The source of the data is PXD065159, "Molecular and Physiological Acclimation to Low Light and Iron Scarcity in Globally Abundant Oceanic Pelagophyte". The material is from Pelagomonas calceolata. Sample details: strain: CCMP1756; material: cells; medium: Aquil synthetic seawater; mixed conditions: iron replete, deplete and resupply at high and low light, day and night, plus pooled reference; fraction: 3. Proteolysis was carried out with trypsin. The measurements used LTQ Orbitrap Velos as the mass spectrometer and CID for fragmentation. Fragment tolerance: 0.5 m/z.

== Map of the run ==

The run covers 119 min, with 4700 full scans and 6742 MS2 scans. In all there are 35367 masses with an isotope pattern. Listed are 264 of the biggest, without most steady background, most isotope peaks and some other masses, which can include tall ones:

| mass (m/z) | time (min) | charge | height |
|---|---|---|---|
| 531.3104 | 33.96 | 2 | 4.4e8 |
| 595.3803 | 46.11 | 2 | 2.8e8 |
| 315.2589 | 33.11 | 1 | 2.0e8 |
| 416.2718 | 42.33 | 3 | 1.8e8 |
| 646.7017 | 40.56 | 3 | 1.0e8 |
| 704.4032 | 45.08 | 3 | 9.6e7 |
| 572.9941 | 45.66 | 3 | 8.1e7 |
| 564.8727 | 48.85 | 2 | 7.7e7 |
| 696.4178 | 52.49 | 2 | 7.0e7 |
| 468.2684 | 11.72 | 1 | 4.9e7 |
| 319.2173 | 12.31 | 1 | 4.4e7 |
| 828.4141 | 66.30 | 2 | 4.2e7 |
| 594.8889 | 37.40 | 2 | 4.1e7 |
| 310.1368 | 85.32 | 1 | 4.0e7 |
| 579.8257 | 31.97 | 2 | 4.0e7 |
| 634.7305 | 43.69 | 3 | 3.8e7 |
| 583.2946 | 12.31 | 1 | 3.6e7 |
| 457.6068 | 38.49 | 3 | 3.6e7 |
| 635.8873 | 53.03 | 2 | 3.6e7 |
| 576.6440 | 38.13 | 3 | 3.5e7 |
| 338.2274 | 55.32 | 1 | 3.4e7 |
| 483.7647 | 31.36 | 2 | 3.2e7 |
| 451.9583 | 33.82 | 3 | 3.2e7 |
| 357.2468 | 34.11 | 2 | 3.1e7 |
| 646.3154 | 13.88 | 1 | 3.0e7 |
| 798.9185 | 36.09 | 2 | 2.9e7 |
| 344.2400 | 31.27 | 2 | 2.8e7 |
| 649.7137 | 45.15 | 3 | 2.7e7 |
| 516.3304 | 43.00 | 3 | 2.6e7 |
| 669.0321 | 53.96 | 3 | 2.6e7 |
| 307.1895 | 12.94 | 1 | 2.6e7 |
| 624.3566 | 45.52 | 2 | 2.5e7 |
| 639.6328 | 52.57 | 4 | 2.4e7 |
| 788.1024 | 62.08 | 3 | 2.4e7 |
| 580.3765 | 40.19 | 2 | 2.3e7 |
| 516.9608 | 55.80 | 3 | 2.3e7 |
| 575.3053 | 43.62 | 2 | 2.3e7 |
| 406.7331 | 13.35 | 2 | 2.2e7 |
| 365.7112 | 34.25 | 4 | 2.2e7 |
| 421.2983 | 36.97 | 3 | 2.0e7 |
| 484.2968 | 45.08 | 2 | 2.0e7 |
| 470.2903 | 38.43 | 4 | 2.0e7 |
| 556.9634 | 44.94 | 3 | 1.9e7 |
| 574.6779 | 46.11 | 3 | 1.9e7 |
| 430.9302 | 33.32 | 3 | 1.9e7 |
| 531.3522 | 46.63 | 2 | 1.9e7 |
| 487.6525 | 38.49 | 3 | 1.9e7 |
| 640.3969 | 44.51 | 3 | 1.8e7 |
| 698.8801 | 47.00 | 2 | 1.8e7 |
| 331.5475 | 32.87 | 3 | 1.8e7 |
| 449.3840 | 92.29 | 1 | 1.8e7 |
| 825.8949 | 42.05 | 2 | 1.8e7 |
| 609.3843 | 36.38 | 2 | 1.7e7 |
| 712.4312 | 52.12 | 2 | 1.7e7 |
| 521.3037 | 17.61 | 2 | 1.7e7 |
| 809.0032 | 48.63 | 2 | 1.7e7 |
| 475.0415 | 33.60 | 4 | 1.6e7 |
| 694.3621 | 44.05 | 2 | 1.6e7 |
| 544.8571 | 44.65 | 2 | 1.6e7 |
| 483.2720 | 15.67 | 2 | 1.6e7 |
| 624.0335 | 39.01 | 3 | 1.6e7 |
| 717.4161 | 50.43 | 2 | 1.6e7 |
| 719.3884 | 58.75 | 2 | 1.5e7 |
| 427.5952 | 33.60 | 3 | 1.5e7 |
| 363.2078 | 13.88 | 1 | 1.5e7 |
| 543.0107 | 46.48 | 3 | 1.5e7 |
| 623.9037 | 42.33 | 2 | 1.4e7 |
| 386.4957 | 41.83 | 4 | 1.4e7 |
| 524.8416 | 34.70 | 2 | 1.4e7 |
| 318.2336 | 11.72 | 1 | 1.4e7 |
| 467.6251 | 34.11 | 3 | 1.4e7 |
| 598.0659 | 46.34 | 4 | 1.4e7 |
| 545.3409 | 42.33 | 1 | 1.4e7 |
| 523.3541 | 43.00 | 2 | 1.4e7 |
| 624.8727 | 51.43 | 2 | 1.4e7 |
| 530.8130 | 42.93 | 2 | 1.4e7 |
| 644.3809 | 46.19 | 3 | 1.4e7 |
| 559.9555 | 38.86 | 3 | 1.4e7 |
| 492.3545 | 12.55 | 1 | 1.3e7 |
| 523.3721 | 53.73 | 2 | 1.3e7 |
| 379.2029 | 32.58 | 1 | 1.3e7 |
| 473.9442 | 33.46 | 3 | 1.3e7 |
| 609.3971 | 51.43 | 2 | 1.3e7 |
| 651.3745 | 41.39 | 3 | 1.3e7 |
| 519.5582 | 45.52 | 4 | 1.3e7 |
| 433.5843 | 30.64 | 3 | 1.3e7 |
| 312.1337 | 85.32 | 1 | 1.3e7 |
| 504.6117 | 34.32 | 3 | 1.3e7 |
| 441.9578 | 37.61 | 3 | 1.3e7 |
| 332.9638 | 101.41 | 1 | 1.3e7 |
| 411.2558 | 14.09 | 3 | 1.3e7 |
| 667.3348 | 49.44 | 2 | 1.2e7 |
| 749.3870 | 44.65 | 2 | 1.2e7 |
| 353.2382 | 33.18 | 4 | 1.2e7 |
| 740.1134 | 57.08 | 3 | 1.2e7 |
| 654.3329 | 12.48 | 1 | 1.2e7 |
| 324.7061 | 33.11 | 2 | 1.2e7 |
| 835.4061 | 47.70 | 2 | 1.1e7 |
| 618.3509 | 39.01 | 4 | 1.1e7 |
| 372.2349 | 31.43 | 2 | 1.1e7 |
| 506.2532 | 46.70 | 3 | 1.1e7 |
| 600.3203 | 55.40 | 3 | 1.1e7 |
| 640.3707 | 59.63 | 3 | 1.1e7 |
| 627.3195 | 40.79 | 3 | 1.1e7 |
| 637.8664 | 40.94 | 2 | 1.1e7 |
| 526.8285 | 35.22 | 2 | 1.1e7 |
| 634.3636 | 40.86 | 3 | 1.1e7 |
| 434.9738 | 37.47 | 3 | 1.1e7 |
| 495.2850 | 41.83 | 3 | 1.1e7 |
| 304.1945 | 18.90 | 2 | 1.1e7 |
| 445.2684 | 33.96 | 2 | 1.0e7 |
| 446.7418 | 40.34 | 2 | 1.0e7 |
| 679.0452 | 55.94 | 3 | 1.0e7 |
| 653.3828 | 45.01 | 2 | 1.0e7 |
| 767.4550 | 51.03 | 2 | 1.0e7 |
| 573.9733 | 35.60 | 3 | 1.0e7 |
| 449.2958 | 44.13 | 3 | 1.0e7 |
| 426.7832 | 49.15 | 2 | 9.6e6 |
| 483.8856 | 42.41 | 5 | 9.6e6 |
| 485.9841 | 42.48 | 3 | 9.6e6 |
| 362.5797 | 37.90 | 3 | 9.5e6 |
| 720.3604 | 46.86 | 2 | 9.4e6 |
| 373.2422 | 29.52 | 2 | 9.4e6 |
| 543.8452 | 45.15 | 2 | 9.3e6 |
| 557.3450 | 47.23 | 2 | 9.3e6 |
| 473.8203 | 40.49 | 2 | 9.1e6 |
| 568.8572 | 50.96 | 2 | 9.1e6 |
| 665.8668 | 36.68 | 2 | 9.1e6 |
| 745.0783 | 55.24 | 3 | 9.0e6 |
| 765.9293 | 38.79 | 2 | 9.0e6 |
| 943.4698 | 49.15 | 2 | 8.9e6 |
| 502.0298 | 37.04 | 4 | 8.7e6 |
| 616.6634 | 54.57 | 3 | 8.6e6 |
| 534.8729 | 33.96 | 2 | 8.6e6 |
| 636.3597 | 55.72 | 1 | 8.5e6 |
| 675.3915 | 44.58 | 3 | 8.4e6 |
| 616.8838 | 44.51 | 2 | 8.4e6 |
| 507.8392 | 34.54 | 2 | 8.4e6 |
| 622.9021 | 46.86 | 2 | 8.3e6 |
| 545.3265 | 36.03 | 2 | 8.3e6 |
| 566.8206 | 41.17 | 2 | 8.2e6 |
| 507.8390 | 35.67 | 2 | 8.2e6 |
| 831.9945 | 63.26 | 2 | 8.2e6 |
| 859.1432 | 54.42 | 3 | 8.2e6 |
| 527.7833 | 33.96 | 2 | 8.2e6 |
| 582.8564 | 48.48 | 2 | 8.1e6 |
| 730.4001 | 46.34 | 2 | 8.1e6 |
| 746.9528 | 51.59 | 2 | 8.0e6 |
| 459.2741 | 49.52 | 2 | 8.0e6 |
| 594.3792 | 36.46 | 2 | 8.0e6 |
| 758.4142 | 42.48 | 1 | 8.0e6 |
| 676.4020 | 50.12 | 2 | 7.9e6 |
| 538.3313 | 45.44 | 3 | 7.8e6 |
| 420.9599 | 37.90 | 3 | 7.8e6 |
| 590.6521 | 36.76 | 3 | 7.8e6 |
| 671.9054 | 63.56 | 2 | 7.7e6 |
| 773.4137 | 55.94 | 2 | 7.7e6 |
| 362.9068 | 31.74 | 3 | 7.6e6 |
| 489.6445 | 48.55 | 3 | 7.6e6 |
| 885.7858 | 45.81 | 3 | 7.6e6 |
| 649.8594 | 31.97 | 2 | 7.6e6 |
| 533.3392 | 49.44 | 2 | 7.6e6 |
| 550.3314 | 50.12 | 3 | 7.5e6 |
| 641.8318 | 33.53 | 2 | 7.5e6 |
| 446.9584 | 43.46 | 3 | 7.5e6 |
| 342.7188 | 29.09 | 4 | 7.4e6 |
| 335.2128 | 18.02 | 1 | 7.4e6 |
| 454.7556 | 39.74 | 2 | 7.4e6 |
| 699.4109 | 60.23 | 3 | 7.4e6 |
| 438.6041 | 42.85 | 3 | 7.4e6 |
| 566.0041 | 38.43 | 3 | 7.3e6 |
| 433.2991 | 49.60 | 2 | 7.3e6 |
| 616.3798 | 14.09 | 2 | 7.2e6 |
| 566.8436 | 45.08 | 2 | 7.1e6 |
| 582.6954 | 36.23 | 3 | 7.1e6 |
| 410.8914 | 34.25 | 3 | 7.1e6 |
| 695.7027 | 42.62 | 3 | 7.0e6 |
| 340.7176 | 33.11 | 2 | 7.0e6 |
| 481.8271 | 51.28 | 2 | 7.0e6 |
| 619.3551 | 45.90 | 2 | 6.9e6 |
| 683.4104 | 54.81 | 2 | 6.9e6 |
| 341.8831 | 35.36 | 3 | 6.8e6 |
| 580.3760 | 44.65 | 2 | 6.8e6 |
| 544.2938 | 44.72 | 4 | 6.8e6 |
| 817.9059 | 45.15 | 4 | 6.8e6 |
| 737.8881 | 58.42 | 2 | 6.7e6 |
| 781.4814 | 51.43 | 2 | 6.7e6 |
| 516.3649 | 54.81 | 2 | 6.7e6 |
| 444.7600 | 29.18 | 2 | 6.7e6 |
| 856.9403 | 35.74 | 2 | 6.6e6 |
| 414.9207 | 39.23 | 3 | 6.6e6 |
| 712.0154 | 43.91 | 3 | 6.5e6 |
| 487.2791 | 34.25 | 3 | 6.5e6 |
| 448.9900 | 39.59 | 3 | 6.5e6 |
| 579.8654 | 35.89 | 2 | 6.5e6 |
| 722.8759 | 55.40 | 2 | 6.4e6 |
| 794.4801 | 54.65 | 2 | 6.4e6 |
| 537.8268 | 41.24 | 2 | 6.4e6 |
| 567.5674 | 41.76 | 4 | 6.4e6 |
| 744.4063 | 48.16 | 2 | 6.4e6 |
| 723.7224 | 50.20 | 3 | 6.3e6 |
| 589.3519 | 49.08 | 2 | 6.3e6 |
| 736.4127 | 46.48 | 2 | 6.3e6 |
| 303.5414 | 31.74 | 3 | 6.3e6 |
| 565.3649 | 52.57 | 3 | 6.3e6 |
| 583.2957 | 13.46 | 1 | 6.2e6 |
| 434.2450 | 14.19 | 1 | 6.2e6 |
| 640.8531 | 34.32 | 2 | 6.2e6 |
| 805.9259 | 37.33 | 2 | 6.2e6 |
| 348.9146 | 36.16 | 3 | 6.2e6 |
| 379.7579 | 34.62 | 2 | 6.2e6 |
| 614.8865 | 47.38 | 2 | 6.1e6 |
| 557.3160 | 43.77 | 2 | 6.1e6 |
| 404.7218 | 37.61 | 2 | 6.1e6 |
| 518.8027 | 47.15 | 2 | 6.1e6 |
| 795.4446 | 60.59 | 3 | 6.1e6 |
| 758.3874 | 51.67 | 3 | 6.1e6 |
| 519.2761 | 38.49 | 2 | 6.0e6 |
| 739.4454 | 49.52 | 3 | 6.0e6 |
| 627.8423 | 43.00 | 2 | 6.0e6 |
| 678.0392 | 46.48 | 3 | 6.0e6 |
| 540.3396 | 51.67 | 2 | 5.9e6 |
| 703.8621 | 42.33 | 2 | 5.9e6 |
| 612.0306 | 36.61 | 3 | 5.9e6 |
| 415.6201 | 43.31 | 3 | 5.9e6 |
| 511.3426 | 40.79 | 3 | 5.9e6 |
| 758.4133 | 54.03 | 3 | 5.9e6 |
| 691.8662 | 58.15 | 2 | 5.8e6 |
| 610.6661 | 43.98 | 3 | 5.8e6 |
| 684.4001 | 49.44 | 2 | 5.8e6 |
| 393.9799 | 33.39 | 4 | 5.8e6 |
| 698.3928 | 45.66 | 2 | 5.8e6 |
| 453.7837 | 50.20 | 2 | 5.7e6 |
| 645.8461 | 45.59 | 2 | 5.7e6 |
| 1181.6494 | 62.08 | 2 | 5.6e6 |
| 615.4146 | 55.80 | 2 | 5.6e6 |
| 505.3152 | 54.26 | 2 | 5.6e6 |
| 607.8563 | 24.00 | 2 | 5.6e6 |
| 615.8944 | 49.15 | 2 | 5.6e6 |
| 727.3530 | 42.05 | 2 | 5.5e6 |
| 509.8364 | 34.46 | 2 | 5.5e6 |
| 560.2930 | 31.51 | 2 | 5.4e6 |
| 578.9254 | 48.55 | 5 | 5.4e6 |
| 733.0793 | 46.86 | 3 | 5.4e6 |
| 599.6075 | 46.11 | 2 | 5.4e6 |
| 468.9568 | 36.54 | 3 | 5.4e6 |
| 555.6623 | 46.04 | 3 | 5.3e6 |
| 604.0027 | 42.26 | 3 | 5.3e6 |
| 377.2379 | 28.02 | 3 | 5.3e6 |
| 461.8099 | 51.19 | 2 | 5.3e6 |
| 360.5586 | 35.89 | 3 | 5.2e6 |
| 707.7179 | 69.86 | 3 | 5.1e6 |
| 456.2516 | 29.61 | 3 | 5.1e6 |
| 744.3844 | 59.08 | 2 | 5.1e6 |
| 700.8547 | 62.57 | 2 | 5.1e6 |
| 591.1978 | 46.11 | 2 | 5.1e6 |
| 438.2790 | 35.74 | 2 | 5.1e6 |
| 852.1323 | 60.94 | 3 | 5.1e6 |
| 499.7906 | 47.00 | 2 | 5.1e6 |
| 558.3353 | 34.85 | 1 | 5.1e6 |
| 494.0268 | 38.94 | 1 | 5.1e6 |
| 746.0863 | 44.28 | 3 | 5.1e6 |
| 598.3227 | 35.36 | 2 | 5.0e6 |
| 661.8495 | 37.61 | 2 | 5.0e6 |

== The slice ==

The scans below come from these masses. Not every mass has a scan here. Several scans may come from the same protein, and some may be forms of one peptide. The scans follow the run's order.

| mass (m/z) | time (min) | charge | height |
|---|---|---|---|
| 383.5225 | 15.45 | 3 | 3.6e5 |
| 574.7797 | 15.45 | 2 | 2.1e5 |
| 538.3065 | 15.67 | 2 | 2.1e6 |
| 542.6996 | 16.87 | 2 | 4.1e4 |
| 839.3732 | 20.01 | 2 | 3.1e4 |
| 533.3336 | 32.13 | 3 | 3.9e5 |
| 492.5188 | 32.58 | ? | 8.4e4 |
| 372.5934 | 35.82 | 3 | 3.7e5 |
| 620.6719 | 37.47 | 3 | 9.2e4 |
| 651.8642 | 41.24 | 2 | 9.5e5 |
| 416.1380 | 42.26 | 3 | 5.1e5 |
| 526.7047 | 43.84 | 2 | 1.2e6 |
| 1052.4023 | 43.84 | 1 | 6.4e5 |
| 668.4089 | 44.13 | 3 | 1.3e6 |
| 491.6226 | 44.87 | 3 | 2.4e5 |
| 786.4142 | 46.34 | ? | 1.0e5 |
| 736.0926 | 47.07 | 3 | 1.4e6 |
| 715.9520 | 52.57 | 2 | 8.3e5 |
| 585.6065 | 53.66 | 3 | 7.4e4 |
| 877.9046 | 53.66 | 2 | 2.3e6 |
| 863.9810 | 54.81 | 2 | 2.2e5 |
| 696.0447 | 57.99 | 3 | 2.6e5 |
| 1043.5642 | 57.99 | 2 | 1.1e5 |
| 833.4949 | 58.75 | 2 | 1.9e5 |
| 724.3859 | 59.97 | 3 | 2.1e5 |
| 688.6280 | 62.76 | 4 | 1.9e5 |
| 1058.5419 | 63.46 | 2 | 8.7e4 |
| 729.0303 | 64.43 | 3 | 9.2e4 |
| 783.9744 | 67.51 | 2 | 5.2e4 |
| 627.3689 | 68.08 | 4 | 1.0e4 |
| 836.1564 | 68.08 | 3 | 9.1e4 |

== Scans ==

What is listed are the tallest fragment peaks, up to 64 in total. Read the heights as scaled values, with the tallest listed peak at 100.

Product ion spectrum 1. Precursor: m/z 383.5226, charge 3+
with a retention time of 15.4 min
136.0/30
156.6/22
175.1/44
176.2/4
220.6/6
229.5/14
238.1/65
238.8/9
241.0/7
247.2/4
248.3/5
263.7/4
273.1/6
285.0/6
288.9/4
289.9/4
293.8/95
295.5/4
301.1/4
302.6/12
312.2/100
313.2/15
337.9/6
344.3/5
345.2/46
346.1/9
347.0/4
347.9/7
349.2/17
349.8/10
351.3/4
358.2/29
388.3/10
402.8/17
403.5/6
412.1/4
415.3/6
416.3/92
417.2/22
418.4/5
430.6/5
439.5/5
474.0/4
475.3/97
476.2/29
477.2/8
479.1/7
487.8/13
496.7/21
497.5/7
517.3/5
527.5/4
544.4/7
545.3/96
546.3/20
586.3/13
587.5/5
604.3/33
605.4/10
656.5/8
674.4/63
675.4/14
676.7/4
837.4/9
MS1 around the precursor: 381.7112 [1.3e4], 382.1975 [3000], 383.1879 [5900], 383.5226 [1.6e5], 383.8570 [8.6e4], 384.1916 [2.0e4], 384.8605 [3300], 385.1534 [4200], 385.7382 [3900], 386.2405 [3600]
Proposed peptide: [+229.1629]-DAEEYHR (confidence 99%)
Source protein: 40S ribosomal protein S6 (PCAL00307_LOCUS730, A0A7S3ZJK9)
Fragment annotation:
136.0 immonium Y
156.6 y2^2+
175.1 y1
238.1 y3^2+
302.6 y4^2+
312.2 y2
337.9 b4^2+
345.2 b1
358.2 y5-18^2+
388.3 a2
402.8 y6^2+
416.3 b2
417.2 b2 M+1
475.3 y3
476.2 y3 M+1
487.8 b6^2+
517.3 a3
545.3 b3
546.3 b3 M+1
586.3 y4-18
587.5 y4-18 M+1
604.3 y4
605.4 y4 M+1
674.4 b4
675.4 b4 M+1
837.4 b5

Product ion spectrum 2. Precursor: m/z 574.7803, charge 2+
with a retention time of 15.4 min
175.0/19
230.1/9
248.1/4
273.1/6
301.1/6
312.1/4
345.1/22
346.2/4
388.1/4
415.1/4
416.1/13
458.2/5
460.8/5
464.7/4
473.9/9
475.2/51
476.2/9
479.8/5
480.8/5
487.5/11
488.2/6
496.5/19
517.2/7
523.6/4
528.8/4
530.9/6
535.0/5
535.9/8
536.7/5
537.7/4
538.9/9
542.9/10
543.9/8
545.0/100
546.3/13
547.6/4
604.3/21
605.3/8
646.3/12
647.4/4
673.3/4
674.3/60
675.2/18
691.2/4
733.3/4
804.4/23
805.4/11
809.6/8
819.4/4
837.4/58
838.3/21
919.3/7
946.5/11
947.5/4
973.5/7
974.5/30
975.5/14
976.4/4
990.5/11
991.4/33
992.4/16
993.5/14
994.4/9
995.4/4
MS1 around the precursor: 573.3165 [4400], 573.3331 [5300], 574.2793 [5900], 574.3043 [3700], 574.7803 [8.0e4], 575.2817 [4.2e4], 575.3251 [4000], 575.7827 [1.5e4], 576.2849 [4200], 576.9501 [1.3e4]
Same neutral mass as scan 1, in a different charge state and at about the same time. The peaks in common include scan 1's b1, b2, b4, b5, y1, y2, y3 and y4.
Proposed peptide: [+229.1629]-DAEEYHR (confidence 99%)
Source protein: 40S ribosomal protein S6 (PCAL00307_LOCUS730, A0A7S3ZJK9)
Fragment annotation:
175.0 y1
312.1 y2
345.1 b1
388.1 a2
416.1 b2
458.2 y3-17
475.2 y3
476.2 y3 M+1
517.2 a3
604.3 y4
605.3 y4 M+1
646.3 a4
674.3 b4
675.2 b4 M+1
733.3 y5
804.4 y6
805.4 y6 M+1
819.4 b5-18
837.4 b5
838.3 b5 M+1
946.5 a6
974.5 b6
975.5 b6 M+1

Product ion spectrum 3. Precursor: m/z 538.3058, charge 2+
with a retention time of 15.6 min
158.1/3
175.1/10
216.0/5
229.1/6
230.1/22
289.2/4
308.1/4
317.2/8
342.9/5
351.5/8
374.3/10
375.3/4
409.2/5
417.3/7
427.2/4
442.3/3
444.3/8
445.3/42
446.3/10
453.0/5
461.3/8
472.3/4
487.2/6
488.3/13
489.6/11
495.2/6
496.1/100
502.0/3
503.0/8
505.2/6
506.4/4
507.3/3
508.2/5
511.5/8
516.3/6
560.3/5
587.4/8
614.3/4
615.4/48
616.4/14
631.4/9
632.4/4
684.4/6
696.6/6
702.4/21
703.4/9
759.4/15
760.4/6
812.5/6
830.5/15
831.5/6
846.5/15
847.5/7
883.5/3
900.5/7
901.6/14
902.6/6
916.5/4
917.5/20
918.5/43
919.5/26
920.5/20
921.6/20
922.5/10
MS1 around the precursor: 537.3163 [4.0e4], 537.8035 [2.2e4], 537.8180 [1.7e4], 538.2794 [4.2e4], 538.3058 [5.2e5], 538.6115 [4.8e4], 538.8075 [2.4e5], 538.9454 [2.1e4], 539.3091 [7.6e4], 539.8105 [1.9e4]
Proposed peptide: [+229.1629]-SGAAVSQAR (confidence 99%)
Source protein: Multiprotein bridging factor 1 N-terminal domain-containing protein (PECAL_3P00640, A0A8J2SCS4)
Fragment annotation:
158.1 y1-17
175.1 y1
229.1 y2-17
289.2 a1
317.2 b1
374.3 y3 or b2
417.3 a3
427.2 b3-18
444.3 y4-17
445.3 b3
446.3 b3 M+1
461.3 y4
488.3 a4
516.3 b4
560.3 y5
587.4 a5
614.3 y6-17
615.4 b5
616.4 b5 M+1
631.4 y6
632.4 y6 M+1
702.4 y7 or b6
759.4 y8
760.4 y8 M+1
812.5 b7-18
830.5 b7
831.5 b7 M+1
883.5 b8-18
901.6 b8
902.6 b8 M+1

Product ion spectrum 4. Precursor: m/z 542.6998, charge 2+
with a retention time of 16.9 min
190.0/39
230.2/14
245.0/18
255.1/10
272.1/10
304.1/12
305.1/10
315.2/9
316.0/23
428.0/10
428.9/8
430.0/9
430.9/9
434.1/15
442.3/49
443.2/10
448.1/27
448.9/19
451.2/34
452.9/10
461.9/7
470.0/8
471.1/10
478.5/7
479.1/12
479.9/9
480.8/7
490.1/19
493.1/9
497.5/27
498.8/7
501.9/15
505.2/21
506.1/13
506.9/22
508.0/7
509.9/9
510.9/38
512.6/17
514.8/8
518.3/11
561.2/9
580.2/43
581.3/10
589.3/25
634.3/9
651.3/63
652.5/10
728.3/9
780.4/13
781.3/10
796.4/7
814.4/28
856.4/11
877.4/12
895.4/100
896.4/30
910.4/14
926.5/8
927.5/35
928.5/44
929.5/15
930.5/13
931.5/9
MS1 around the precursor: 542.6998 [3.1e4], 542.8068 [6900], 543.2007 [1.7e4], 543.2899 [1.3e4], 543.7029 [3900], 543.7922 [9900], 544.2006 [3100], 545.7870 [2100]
Proposed peptide: [+42.0106]-M[+15.9949]DEAEM[+15.9949]ER (confidence 99%)
Source protein: 40S ribosomal protein S15 (PCAL00307_LOCUS7456, A0A6U1LDI0)
Fragment annotation:
190.0 b1
304.1 y2
305.1 b2
434.1 b3
451.2 y3
505.2 b4
580.2 y4
581.3 y4 M+1
634.3 b5
651.3 y5
652.5 y5 M+1
780.4 y6
877.4 y7-18
895.4 y7
896.4 y7 M+1
910.4 b7

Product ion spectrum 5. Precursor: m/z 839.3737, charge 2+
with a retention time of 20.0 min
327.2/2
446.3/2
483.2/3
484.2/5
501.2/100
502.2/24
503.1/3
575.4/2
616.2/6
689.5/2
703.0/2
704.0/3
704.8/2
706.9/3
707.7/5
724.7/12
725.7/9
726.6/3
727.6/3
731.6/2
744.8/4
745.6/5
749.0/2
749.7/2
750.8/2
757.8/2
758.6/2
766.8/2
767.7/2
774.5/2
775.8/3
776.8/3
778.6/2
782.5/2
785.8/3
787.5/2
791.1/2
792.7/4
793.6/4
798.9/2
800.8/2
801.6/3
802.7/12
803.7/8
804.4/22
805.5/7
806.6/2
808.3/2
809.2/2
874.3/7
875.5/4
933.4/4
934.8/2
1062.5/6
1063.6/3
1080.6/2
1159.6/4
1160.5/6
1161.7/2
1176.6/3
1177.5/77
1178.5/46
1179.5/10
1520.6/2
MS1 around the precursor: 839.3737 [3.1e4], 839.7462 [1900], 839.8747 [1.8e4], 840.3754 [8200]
Proposed peptide: [+229.1629]-SEENDEEDPQTR (confidence 99%)
Source protein: Cns1/TTC4 wheel domain-containing protein (PCAL00307_LOCUS19948, A0A7S4ECU4)
Fragment annotation:
446.3 b2
483.2 y4-18
484.2 y4-17
501.2 y4
502.2 y4 M+1
575.4 b3
616.2 y5
804.4 b5
805.5 b5 M+1
874.3 y7
875.5 y7 M+1
933.4 b6
1062.5 b7
1063.6 b7 M+1
1160.5 b8-17
1161.7 b8-17 M+1
1177.5 b8
1178.5 b8 M+1

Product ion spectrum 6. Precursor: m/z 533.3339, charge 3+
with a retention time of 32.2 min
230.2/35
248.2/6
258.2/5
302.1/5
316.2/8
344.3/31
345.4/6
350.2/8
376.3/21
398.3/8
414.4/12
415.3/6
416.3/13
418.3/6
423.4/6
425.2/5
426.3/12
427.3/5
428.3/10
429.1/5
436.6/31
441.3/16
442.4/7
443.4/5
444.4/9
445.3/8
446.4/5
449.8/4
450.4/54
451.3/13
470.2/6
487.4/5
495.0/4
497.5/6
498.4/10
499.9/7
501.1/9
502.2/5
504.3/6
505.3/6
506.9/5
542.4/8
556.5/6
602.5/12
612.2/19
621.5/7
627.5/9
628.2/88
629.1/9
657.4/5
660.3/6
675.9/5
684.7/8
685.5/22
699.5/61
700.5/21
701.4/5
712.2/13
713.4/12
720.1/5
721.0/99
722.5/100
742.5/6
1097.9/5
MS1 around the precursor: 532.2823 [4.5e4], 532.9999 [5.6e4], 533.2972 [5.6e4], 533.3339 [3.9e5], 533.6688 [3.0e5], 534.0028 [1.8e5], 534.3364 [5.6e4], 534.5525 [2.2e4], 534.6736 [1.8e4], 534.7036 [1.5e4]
Proposed peptide: [+229.1629]-NPTK[+229.1629]PPEK[+229.1629] (confidence 99%)
Source protein: Uncharacterized protein (PCAL00307_LOCUS3931, A0A7S3ZN21)
Fragment annotation:
316.2 a1
344.3 b1
350.2 y4^2+
376.3 y1
441.3 b2
450.4 b4^2+
487.4 y2-18
542.4 b3
602.5 y3
612.2 b7^2+
628.2 y7^2+
699.5 y4
700.5 y4 M+1

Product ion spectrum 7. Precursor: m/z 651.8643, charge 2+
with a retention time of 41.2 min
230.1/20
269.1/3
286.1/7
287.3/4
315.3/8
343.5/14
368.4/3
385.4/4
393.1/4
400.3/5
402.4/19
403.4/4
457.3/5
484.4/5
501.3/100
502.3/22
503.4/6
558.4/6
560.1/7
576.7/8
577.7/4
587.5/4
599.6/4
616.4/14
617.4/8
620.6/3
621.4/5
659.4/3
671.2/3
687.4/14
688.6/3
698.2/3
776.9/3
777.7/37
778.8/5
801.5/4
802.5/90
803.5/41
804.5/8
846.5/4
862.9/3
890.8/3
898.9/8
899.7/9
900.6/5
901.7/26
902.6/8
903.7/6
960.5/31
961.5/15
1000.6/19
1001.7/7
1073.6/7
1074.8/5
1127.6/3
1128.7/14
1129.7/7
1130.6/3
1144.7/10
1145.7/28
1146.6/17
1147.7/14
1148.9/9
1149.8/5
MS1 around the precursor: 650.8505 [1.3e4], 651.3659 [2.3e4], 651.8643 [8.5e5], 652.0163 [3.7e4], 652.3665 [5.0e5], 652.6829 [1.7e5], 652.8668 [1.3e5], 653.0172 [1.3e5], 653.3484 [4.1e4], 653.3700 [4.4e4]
Proposed peptide: [+229.1629]-LGGTEDVVQR (confidence 99%)
Source protein: Histone deacetylase interacting domain-containing protein (PCAL00307_LOCUS4119, A0A7S4E3R0)
Fragment annotation:
286.1 y2-17
315.3 a1
343.5 b1
400.3 b2
402.4 y3
403.4 y3 M+1
457.3 b3
484.4 y4-17
501.3 y4
502.3 y4 M+1
558.4 b4
616.4 y5
687.4 b5
688.6 b5 M+1
802.5 b6
803.5 b6 M+1
846.5 y7
901.7 b7
902.6 b7 M+1
960.5 y9
961.5 y9 M+1
1000.6 b8
1001.7 b8 M+1
1128.7 b9
1129.7 b9 M+1

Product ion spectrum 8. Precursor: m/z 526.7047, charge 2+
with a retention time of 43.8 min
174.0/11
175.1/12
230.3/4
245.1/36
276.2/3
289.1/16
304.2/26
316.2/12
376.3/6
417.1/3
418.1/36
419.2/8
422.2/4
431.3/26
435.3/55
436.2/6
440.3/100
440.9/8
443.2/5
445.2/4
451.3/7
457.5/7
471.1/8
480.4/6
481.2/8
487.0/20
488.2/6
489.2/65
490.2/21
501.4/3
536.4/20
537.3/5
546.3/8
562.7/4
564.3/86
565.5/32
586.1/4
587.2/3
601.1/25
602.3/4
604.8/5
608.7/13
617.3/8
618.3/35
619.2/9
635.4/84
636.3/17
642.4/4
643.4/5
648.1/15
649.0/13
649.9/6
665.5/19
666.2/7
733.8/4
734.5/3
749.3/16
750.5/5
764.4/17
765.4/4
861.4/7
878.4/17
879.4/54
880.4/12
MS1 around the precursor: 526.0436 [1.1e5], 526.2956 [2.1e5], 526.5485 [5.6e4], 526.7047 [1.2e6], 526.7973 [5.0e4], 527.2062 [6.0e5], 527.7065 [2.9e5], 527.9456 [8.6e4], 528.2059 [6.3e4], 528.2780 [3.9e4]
Proposed peptide: [+42.0106]-MDEAEMER (confidence 99%)
Source protein: 40S ribosomal protein S15 (PCAL00307_LOCUS7456, A0A6U1LDI0)
Fragment annotation:
174.0 b1
175.1 y1
289.1 b2
304.2 y2
418.1 b3
419.2 b3 M+1
431.3 y7-18^2+
435.3 y3
436.2 y3 M+1
440.3 y7^2+
471.1 b4-18
489.2 b4
490.2 b4 M+1
546.3 y4-18
564.3 y4
565.5 y4 M+1
617.3 y5-18
618.3 b5
619.2 b5 M+1
635.4 y5
636.3 y5 M+1
749.3 b6
764.4 y6
765.4 y6 M+1
861.4 y7-18
878.4 b7
879.4 y7
880.4 y7 M+1

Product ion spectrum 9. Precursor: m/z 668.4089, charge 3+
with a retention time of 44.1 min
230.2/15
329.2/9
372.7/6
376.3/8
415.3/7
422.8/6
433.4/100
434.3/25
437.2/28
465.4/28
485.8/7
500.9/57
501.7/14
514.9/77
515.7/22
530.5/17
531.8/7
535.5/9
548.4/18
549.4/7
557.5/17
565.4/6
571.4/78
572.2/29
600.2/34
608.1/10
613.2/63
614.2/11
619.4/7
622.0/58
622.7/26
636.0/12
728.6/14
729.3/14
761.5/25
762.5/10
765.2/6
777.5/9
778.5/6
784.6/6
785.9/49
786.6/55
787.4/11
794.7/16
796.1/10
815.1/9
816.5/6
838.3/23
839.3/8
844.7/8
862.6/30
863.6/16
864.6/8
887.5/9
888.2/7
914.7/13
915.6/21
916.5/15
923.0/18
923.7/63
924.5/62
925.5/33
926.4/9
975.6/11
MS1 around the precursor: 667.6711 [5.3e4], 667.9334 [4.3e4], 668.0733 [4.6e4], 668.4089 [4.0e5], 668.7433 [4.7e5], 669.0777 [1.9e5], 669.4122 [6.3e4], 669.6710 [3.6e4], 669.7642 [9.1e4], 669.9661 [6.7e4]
Proposed peptide: [+229.1629]-VGK[+229.1629]EGVITVNDGK[+229.1629] (confidence 99%)
Source protein: Uncharacterized protein (PECAL_4P08240, A0A8J2WZB5)
Fragment annotation:
329.2 b1
376.3 y1
415.3 y2-18
422.8 y6-18^2+
433.4 y2
434.3 y2 M+1
465.4 b5^2+
514.9 b6^2+
548.4 y3
549.4 y3 M+1
571.4 b7^2+
613.2 b8-18^2+
622.0 b8^2+
728.6 b10^2+
761.5 y5
762.5 y5 M+1
785.9 b11^2+
838.3 y12^2+
862.6 y6
863.6 y6 M+1
975.6 y7

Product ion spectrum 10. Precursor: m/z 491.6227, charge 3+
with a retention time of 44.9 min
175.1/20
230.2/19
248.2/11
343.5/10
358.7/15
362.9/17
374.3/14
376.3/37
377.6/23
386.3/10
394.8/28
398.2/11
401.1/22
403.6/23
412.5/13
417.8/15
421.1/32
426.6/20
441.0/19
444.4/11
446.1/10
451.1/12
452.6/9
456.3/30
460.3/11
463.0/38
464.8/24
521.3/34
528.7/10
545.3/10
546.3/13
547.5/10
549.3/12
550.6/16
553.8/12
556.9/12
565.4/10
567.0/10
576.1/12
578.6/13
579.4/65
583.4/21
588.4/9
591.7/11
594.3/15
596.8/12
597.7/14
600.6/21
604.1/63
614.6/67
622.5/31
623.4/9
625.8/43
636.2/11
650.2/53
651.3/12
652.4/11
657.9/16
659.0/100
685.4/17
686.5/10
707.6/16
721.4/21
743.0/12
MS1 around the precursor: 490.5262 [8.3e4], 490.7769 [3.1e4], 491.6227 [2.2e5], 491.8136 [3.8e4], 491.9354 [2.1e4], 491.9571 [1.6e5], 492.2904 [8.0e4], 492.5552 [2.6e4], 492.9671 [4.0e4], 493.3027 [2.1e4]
Proposed peptide: [+229.1629]-GRPVLAEFGAAR (confidence 90%)
Source protein: cGMP-dependent protein kinase (PECAL_4P08230, A0A8J2SJT8)
Fragment annotation:
175.1 y1
374.3 y4
412.5 b6^2+
417.8 y8^2+
521.3 y5
550.6 b8^2+
614.6 b10^2+
650.2 y6 or b11^2+
721.4 y7

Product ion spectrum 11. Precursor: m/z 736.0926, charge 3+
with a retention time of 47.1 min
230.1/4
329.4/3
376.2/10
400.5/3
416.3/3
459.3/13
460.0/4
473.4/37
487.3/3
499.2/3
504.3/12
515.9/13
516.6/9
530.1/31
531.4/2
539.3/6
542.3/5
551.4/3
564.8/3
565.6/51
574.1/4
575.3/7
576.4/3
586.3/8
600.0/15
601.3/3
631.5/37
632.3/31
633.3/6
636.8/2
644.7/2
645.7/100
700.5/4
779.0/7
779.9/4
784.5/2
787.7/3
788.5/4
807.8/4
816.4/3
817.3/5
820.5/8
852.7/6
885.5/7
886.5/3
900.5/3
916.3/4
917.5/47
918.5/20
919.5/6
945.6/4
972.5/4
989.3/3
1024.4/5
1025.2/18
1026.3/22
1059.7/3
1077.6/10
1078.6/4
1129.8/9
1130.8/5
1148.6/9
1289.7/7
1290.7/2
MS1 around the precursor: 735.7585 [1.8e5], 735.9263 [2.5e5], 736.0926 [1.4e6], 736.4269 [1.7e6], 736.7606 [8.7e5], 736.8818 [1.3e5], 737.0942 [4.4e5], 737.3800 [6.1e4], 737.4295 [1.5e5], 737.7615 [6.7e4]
Proposed peptide: [+229.1629]-MK[+229.1629]LNIAC[+57.0215]PSTGAQK[+229.1629] (confidence 99%)
Source protein: 40S ribosomal protein S6 (PCAL00307_LOCUS730, A0A7S3ZJK9)
Fragment annotation:
376.2 y1
416.3 b3^2+
459.3 y7^2+
473.4 b4^2+
487.3 y2-17
504.3 y2
530.1 b5^2+
539.3 y8^2+
565.6 b6^2+
575.3 y3
576.4 y3 M+1
631.5 y10^2+
632.3 y4
633.3 y4 M+1
645.7 b7^2+
700.5 b2-18
816.4 b11^2+
820.5 y6
917.5 y7
918.5 y7 M+1
945.6 b4
1077.6 y8
1078.6 y8 M+1
1129.8 b6
1130.8 b6 M+1
1148.6 y9
1289.7 b7
1290.7 b7 M+1

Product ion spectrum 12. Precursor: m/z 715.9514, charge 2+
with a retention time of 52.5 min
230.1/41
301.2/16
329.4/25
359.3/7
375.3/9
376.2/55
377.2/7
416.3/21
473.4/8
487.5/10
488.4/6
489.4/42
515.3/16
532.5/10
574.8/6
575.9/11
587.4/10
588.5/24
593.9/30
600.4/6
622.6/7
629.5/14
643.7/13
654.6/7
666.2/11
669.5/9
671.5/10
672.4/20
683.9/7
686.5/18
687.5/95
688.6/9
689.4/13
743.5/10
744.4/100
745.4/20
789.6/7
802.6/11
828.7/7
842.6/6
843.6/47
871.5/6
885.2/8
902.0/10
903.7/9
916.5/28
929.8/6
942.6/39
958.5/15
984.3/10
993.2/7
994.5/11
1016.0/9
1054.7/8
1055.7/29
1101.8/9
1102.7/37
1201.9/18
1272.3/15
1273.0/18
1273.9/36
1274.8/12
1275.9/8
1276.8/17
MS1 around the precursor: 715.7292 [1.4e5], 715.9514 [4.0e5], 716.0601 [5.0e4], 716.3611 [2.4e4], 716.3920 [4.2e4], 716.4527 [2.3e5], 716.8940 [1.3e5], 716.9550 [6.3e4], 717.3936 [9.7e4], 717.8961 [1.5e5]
Proposed peptide: [+229.1629]-VSVNDVVIK[+229.1629] (confidence 99%)
Source protein: Dihydrolipoamide acetyltransferase component of pyruvate dehydrogenase complex (PECAL_1P25950, A0A8J2SEJ5)
Fragment annotation:
301.2 a1
329.4 b1
359.3 y1-17
376.2 y1
377.2 y1 M+1
416.3 b2
487.5 a3
489.4 y2
515.3 b3
588.5 y3
629.5 b4
669.5 y4-18
687.5 y4
688.6 y4 M+1
744.4 b5
745.4 b5 M+1
802.6 y5
843.6 b6
916.5 y6
942.6 b7
1055.7 b8
1102.7 y8

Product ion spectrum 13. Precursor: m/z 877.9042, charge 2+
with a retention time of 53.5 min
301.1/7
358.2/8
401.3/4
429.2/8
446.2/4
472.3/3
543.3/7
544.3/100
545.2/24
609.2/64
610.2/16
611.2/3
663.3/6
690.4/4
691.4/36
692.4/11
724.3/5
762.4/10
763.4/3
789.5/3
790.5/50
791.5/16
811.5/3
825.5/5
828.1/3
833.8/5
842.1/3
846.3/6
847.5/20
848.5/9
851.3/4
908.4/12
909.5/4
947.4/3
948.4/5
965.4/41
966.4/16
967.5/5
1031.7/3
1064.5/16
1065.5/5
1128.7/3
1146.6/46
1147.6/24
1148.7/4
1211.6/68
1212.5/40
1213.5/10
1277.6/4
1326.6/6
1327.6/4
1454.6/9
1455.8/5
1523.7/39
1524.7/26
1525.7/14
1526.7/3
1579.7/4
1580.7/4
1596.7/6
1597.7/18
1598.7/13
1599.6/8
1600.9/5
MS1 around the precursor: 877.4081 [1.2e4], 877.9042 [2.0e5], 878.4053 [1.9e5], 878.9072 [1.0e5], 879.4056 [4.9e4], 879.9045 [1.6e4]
Proposed peptide: [+229.1629]-AGADFVGPSDMMDGR (confidence 99%)
Source protein: Delta-aminolevulinic acid dehydratase (PECAL_6P12020, A0A8J2X3H6)
Fragment annotation:
301.1 b1
358.2 b2
401.3 a3
429.2 b3
544.3 b4
545.2 b4 M+1
609.2 y5
610.2 y5 M+1
663.3 a5
690.4 y13-18^2+
691.4 b5
692.4 b5 M+1
724.3 y6
762.4 a6
790.5 b6
791.5 b6 M+1
847.5 b7
848.5 b7 M+1
908.4 y8
909.5 y8 M+1
947.4 y9-18
948.4 y9-17
965.4 y9
966.4 y9 M+1
1031.7 b9
1064.5 y10
1065.5 y10 M+1
1128.7 b10-18
1146.6 b10
1147.6 b10 M+1
1211.6 y11
1212.5 y11 M+1
1277.6 b11
1326.6 y12
1327.6 y12 M+1
1454.6 y14
1455.8 y14 M+1
1523.7 b13
1524.7 b13 M+1

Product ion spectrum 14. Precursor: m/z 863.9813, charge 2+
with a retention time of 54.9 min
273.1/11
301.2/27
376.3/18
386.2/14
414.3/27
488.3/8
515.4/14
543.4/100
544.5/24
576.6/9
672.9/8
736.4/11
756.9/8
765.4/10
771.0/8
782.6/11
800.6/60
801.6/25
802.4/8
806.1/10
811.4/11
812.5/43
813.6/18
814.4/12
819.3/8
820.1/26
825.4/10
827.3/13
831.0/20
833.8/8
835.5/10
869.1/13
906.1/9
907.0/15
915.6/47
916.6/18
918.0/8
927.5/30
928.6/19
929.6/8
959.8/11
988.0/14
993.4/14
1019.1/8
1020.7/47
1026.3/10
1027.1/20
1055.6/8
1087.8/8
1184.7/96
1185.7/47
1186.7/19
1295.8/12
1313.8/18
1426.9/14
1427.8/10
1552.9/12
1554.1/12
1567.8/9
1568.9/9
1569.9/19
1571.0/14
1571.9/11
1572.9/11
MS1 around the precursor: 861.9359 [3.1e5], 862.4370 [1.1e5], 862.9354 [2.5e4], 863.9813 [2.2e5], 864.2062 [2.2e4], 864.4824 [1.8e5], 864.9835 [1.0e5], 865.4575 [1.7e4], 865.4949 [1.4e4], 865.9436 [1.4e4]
Proposed peptide: [+229.1629]-AIEPGDDQLATIVR (confidence 99%)
Source protein: Protein kinase domain-containing protein (PCAL00307_LOCUS9471, A0A7S3ZUC7)
Fragment annotation:
301.2 b1
414.3 b2
488.3 y4
515.4 a3
543.4 b3
782.6 y7-18
800.6 y7
801.6 y7 M+1
812.5 b6
813.6 b6 M+1
915.6 y8
916.6 y8 M+1
927.5 b7
928.6 b7 M+1
1055.6 b8
1087.8 y10
1184.7 y11
1185.7 y11 M+1
1313.8 y12
1426.9 y13
1427.8 y13 M+1
1552.9 b13
1554.1 b13 M+1

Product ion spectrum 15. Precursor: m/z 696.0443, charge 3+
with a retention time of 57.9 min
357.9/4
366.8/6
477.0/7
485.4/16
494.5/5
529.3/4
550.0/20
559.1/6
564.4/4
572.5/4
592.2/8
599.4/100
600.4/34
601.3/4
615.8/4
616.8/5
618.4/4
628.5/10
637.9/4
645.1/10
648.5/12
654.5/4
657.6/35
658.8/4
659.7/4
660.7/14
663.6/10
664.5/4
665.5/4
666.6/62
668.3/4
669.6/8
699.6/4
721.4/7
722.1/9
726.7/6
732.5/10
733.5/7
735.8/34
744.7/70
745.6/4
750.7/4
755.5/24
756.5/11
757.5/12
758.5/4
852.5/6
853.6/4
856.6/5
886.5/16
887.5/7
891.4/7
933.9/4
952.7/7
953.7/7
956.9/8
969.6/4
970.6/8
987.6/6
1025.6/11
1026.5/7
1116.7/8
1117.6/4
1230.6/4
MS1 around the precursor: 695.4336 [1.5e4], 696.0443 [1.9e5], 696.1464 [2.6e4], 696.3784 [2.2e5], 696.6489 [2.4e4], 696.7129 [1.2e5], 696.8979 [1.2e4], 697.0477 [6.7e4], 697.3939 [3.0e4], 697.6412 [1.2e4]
Proposed peptide: [+229.1629]-VAEVEETENTGVPTLLR (confidence 99%)
Source protein: Plastid lipid-associated protein/fibrillin conserved domain-containing protein (PCAL00307_LOCUS12743, A0A7S3ZXW2)
Fragment annotation:
529.3 b3
550.0 b8-18^2+
599.4 y5
600.4 y5 M+1
628.5 b4
657.6 b10-18^2+
666.6 b10^2+
735.8 b12-18^2+
744.7 b12^2+
755.5 y7
756.5 y7 M+1
757.5 b5
758.5 b5 M+1
856.6 y8
886.5 b6
887.5 b6 M+1
952.7 y9-18
969.6 b7-18
970.6 y9
987.6 b7
1116.7 b8
1117.6 b8 M+1
1230.6 b9

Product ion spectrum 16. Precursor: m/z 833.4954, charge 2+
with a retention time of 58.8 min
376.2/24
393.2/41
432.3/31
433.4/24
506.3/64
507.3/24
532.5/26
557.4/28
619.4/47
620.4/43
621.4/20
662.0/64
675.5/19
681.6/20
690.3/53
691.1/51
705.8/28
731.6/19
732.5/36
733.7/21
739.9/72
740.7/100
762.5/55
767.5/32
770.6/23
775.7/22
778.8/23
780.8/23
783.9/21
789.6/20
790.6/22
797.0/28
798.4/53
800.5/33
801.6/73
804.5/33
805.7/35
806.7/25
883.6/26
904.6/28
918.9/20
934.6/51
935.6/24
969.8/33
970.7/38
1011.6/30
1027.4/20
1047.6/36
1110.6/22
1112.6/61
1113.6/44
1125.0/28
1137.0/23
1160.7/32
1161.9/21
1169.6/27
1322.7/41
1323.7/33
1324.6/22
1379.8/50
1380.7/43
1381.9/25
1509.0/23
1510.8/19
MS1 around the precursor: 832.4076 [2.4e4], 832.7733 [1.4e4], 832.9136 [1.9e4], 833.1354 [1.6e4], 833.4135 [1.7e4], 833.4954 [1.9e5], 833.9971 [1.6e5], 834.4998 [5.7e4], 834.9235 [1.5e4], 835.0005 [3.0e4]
Proposed peptide: [+229.1629]-YIIIGDTEVGK[+229.1629] (confidence 99%)
Source protein: Ras-related protein Rab-18 (PECAL_1P08520, A0A8J2S4D0)
Fragment annotation:
376.2 y1
393.2 b1
506.3 b2
507.3 b2 M+1
532.5 y3
619.4 b3
732.5 b4
733.7 b4 M+1
762.5 y5
789.6 b5
904.6 b6
934.6 y7
935.6 y7 M+1
1047.6 y8
1160.7 y9
1161.9 y9 M+1

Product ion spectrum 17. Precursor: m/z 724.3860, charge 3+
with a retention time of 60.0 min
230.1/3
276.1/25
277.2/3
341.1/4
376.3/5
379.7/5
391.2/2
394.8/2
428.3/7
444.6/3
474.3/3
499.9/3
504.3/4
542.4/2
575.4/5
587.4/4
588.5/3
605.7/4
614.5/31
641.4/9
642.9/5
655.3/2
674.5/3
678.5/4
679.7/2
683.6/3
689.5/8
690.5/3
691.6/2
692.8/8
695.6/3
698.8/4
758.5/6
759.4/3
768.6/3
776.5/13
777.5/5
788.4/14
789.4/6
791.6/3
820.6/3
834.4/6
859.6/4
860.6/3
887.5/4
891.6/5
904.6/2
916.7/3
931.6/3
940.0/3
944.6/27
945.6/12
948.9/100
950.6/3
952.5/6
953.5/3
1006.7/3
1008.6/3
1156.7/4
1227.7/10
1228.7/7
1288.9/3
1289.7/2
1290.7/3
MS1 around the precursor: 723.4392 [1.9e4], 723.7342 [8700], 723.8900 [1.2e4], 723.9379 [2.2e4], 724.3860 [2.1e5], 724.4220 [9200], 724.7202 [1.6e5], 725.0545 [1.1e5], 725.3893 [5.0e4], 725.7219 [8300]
Proposed peptide: [+229.1629]-VVFNSPAPDQVFHLDTR (confidence 99%)
Source protein: Rho GDP-dissociation inhibitor (PECAL_2P26990, A0A8J2SLU9)
Fragment annotation:
276.1 y2
391.2 y3
394.8 y6^2+
428.3 b2
504.3 y4
575.4 b3
614.5 y10^2+
641.4 y5
642.9 b10^2+
689.5 b4
690.5 b4 M+1
692.8 b11^2+
758.5 b5-18
759.4 b5-18 M+1
776.5 b5
777.5 b5 M+1
788.4 y6
789.4 y6 M+1
834.4 b13^2+
887.5 y7
944.6 b7
945.6 b7 M+1
948.9 b15^2+
1156.7 b9
1227.7 y10
1228.7 y10 M+1

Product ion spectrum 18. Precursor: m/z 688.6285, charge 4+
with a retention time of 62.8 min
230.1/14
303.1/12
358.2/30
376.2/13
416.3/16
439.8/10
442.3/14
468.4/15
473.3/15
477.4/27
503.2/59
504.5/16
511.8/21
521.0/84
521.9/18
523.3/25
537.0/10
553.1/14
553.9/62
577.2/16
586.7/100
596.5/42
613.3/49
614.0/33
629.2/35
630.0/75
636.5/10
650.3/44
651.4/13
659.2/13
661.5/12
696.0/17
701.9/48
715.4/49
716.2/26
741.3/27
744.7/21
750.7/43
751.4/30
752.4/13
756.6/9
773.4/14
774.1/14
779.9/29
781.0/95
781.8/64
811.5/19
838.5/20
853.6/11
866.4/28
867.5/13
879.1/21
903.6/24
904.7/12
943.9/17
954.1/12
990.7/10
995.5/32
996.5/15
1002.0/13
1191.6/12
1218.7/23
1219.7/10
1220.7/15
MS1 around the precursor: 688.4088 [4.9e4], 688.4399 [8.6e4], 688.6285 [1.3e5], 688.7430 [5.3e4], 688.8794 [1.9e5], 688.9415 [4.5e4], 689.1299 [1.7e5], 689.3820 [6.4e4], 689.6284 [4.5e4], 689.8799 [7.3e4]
Proposed peptide: [+229.1629]-RDVDK[+229.1629]PFLMPVEDTFSIAGR (confidence 99%)
Source protein: Elongation factor Tu (PECAL_1P18920, A0A8J2WR56)
Fragment annotation:
303.1 y3
358.2 a1 or b4^2+
376.2 y7^2+
416.3 y4
473.3 a2
503.2 y5
537.0 b5^2+
596.5 y11^2+
650.3 y6
651.4 y6 M+1
659.2 b7^2+
715.4 b4
716.2 b4 M+1
750.7 b15^3+
751.4 y7
752.4 y7 M+1
781.0 b9^2+
866.4 y8
867.5 y8 M+1
879.1 b11^2+
995.5 y9
996.5 y9 M+1
1191.6 y11

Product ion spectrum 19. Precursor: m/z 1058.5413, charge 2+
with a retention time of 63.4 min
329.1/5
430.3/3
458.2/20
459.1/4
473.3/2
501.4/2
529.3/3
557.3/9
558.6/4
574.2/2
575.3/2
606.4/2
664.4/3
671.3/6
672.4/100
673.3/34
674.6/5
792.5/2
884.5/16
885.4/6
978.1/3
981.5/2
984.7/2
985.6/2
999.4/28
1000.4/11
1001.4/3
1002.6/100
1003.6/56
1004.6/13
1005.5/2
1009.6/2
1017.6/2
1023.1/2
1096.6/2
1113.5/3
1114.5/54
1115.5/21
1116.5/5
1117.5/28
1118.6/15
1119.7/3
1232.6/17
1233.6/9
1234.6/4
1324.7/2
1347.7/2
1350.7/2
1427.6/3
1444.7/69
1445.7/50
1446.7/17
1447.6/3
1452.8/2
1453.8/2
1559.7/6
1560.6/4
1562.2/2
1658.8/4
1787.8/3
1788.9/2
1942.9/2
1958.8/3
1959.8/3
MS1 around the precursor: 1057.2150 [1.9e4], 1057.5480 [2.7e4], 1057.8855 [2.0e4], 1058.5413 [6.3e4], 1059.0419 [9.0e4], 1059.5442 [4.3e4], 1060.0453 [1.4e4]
Proposed peptide: [+229.1629]-VEVDPDDDPLQYVGVAR (confidence 99%)
Source protein: Histone deacetylase interacting domain-containing protein (PCAL00307_LOCUS4119, A0A7S4E3R0)
Fragment annotation:
329.1 b1
430.3 a2
458.2 b2
459.1 b2 M+1
529.3 a3
557.3 b3
664.4 y6
672.4 b4
673.3 b4 M+1
792.5 y7
884.5 b6
885.4 b6 M+1
981.5 b7-18
999.4 b7
1000.4 b7 M+1
1002.6 y9
1003.6 y9 M+1
1114.5 b8
1115.5 b8 M+1
1117.5 y10
1118.6 y10 M+1
1232.6 y11
1233.6 y11 M+1
1324.7 b10
1347.7 y12
1427.6 y13-17
1444.7 y13
1445.7 y13 M+1
1452.8 b11
1453.8 b11 M+1
1559.7 y14
1560.6 y14 M+1
1658.8 y15
1787.8 y16
1788.9 y16 M+1

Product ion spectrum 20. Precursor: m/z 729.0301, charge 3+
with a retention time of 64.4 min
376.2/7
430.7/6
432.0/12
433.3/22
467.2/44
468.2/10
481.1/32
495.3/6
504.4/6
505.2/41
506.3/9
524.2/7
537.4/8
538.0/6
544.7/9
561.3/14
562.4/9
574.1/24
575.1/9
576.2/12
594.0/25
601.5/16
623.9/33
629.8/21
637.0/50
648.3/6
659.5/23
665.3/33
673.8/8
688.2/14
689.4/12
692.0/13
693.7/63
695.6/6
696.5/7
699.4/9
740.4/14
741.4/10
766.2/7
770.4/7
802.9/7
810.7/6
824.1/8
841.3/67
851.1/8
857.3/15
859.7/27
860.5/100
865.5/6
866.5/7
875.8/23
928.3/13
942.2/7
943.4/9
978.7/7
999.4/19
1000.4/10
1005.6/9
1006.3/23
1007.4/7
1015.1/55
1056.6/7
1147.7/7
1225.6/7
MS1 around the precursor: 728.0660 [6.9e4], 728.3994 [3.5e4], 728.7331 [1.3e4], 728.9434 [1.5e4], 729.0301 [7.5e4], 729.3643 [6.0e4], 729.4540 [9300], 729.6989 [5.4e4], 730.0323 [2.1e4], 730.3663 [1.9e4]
Proposed peptide: [+229.1629]-C[+57.0215]DAIRDLIAASTSDYER (confidence 99%)
Source protein: Uncharacterized protein (PECAL_4P08240, A0A8J2WZB5)
Fragment annotation:
467.2 y3
468.2 y3 M+1
481.1 b6^2+
505.2 b2
506.3 b2 M+1
537.4 b7^2+ or y14^3+
576.2 b3
594.0 b8^2+
629.8 b9^2+
665.3 b10^2+
699.4 b11-18^2+
770.4 y6
841.3 y15^2+
857.3 y7
859.7 b14^2+
928.3 y8
943.4 b6-17
999.4 y9
1000.4 y9 M+1
1006.3 b16^2+
1056.6 b7-17
1225.6 y11

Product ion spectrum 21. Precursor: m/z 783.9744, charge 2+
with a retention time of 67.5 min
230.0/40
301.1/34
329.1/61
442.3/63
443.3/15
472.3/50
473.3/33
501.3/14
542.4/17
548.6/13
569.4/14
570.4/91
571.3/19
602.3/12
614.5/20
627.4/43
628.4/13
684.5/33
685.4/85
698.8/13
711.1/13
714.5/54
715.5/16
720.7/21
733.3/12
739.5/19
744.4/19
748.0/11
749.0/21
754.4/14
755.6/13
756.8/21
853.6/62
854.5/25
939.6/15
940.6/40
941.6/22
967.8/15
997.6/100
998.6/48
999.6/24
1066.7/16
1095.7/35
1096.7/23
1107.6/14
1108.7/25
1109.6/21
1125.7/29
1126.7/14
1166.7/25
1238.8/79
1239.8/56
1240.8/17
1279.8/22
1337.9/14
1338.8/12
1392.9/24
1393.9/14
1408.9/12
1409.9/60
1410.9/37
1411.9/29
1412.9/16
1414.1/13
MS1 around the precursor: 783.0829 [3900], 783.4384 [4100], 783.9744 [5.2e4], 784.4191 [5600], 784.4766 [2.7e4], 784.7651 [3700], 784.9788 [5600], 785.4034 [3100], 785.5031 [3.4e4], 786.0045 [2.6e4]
Proposed peptide: [+229.1629]-VLQGPELEALLR (confidence 99%)
Source protein: Uncharacterized protein (PECAL_5P23230, A0A8J2SY93)
Fragment annotation:
301.1 a1
329.1 b1
442.3 b2
443.3 b2 M+1
472.3 y4
542.4 a3
570.4 b3
571.3 b3 M+1
627.4 b4
628.4 b4 M+1
714.5 y6
715.5 y6 M+1
853.6 b6
854.5 b6 M+1
940.6 y8
941.6 y8 M+1
997.6 y9
998.6 y9 M+1
1095.7 b8
1096.7 b8 M+1
1107.6 y10-18
1125.7 y10
1126.7 y10 M+1
1166.7 b9
1238.8 y11
1239.8 y11 M+1
1279.8 b10
1392.9 b11
1393.9 b11 M+1

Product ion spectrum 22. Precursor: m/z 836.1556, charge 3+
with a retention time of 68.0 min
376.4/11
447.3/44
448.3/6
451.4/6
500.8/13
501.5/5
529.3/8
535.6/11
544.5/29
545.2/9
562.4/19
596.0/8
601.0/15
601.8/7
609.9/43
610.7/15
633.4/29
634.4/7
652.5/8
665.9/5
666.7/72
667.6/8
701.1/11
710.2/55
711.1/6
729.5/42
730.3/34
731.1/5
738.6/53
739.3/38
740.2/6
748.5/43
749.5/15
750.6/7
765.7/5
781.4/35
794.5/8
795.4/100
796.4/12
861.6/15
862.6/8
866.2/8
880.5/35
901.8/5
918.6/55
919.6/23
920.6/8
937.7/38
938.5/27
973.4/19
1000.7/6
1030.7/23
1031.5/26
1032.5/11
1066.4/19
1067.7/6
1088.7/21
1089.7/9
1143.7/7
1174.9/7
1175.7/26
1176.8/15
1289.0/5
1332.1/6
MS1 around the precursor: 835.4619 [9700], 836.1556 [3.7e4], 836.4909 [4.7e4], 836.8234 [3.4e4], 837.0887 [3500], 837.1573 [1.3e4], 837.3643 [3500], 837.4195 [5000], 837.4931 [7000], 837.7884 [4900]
Proposed peptide: [+229.1629]-TK[+229.1629]NVVSMLSGLGLDADAK[+229.1629] (confidence 99%)
Source protein: Large ribosomal subunit protein uL4c (PECAL_1P05970, A0A8J2S401)
Fragment annotation:
376.4 y1
447.3 y2
448.3 y2 M+1
451.4 b4^2+
500.8 b5^2+
544.5 b6^2+
545.2 y9^2+
562.4 y3
609.9 b7^2+
633.4 y4
634.4 y4 M+1
666.7 b8^2+
701.1 b9-18^2+
710.2 b9^2+
729.5 b10-18^2+
738.6 b10^2+
748.5 y5
749.5 y5 M+1
795.4 b11^2+
861.6 y6
862.6 y6 M+1
880.5 b13^2+
918.6 y7
919.6 y7 M+1
937.7 b14^2+
973.4 b15^2+
1000.7 b5
1030.7 b16^2+
1031.5 y8
1032.5 y8 M+1
1066.4 b17^2+
1088.7 y9 or y17^2+
1175.7 y10
1176.8 y10 M+1

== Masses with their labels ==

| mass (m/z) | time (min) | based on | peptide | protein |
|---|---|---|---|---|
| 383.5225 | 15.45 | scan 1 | [+229.1629]-DAEEYHR | 40S ribosomal protein S6 (A0A7S3ZJK9) |
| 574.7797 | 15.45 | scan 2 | [+229.1629]-DAEEYHR | 40S ribosomal protein S6 (A0A7S3ZJK9) |
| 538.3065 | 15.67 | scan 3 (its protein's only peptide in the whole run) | [+229.1629]-SGAAVSQAR | Multiprotein bridging factor 1 N-terminal domain-containing protein (A0A8J2SCS4) (rests on one peptide) |
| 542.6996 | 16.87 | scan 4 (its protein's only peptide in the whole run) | [+42.0106]-M[+15.9949]DEAEM[+15.9949]ER | 40S ribosomal protein S15 (A0A6U1LDI0) (rests on one peptide) |
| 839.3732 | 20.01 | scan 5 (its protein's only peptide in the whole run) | [+229.1629]-SEENDEEDPQTR | Cns1/TTC4 wheel domain-containing protein (A0A7S4ECU4) (rests on one peptide) |
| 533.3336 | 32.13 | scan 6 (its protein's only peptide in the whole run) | [+229.1629]-NPTK[+229.1629]PPEK[+229.1629] | Uncharacterized protein (A0A7S3ZN21) (rests on one peptide) |
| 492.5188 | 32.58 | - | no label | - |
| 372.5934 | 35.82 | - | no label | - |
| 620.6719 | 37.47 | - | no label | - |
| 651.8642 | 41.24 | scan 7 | [+229.1629]-LGGTEDVVQR | Histone deacetylase interacting domain-containing protein (A0A7S4E3R0) |
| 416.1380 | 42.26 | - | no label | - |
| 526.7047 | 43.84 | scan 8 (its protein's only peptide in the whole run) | [+42.0106]-MDEAEMER | 40S ribosomal protein S15 (A0A6U1LDI0) (rests on one peptide) |
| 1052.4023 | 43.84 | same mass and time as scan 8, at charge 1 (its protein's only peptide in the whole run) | [+42.0106]-MDEAEMER | 40S ribosomal protein S15 (A0A6U1LDI0) (rests on one peptide) |
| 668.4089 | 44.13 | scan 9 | [+229.1629]-VGK[+229.1629]EGVITVNDGK[+229.1629] | Uncharacterized protein (A0A8J2WZB5) |
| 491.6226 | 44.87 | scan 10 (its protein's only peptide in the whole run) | [+229.1629]-GRPVLAEFGAAR | cGMP-dependent protein kinase (A0A8J2SJT8) (rests on one peptide) |
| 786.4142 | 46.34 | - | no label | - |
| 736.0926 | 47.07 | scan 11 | [+229.1629]-MK[+229.1629]LNIAC[+57.0215]PSTGAQK[+229.1629] | 40S ribosomal protein S6 (A0A7S3ZJK9) |
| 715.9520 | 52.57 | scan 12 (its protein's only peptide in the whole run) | [+229.1629]-VSVNDVVIK[+229.1629] | Dihydrolipoamide acetyltransferase component of pyruvate dehydrogenase complex (A0A8J2SEJ5) (rests on one peptide) |
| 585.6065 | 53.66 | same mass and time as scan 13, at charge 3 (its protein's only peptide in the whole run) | [+229.1629]-AGADFVGPSDMMDGR | Delta-aminolevulinic acid dehydratase (A0A8J2X3H6) (rests on one peptide) |
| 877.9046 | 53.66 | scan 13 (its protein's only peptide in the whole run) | [+229.1629]-AGADFVGPSDMMDGR | Delta-aminolevulinic acid dehydratase (A0A8J2X3H6) (rests on one peptide) |
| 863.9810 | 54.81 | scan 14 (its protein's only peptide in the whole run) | [+229.1629]-AIEPGDDQLATIVR | Protein kinase domain-containing protein (A0A7S3ZUC7) (rests on one peptide) |
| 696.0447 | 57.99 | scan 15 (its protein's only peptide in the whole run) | [+229.1629]-VAEVEETENTGVPTLLR | Plastid lipid-associated protein/fibrillin conserved domain-containing protein (A0A7S3ZXW2) (rests on one peptide) |
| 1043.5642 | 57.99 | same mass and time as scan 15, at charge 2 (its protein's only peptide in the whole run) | [+229.1629]-VAEVEETENTGVPTLLR | Plastid lipid-associated protein/fibrillin conserved domain-containing protein (A0A7S3ZXW2) (rests on one peptide) |
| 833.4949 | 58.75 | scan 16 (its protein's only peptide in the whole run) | [+229.1629]-YIIIGDTEVGK[+229.1629] | Ras-related protein Rab-18 (A0A8J2S4D0) (rests on one peptide) |
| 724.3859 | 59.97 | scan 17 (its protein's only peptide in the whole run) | [+229.1629]-VVFNSPAPDQVFHLDTR | Rho GDP-dissociation inhibitor (A0A8J2SLU9) (rests on one peptide) |
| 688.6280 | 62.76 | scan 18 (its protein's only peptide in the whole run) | [+229.1629]-RDVDK[+229.1629]PFLMPVEDTFSIAGR | Elongation factor Tu (A0A8J2WR56) (rests on one peptide) |
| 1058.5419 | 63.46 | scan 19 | [+229.1629]-VEVDPDDDPLQYVGVAR | Histone deacetylase interacting domain-containing protein (A0A7S4E3R0) |
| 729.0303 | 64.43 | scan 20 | [+229.1629]-C[+57.0215]DAIRDLIAASTSDYER | Uncharacterized protein (A0A8J2WZB5) |
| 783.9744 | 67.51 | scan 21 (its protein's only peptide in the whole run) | [+229.1629]-VLQGPELEALLR | Uncharacterized protein (A0A8J2SY93) (rests on one peptide) |
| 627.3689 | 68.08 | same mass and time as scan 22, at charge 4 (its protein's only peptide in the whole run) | [+229.1629]-TK[+229.1629]NVVSMLSGLGLDADAK[+229.1629] | Large ribosomal subunit protein uL4c (A0A8J2S401) (rests on one peptide) |
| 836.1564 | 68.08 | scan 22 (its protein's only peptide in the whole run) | [+229.1629]-TK[+229.1629]NVVSMLSGLGLDADAK[+229.1629] | Large ribosomal subunit protein uL4c (A0A8J2S401) (rests on one peptide) |

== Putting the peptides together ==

- Scans 1, 2 and 11: 2 peptides of 40S ribosomal protein S6 (PCAL00307_LOCUS730, A0A7S3ZJK9). These scans cover residues 1-14 and 205-211 of its 243 residues.
- Scans 7 and 19: 2 peptides of Histone deacetylase interacting domain-containing protein (PCAL00307_LOCUS4119, A0A7S4E3R0). These scans cover residues 467-476 and 660-676 of its 1575 residues.
- Scans 9 and 20: 2 peptides of Uncharacterized protein (PECAL_4P08240, A0A8J2WZB5). These scans cover residues 187-199 and 364-380 of its 570 residues.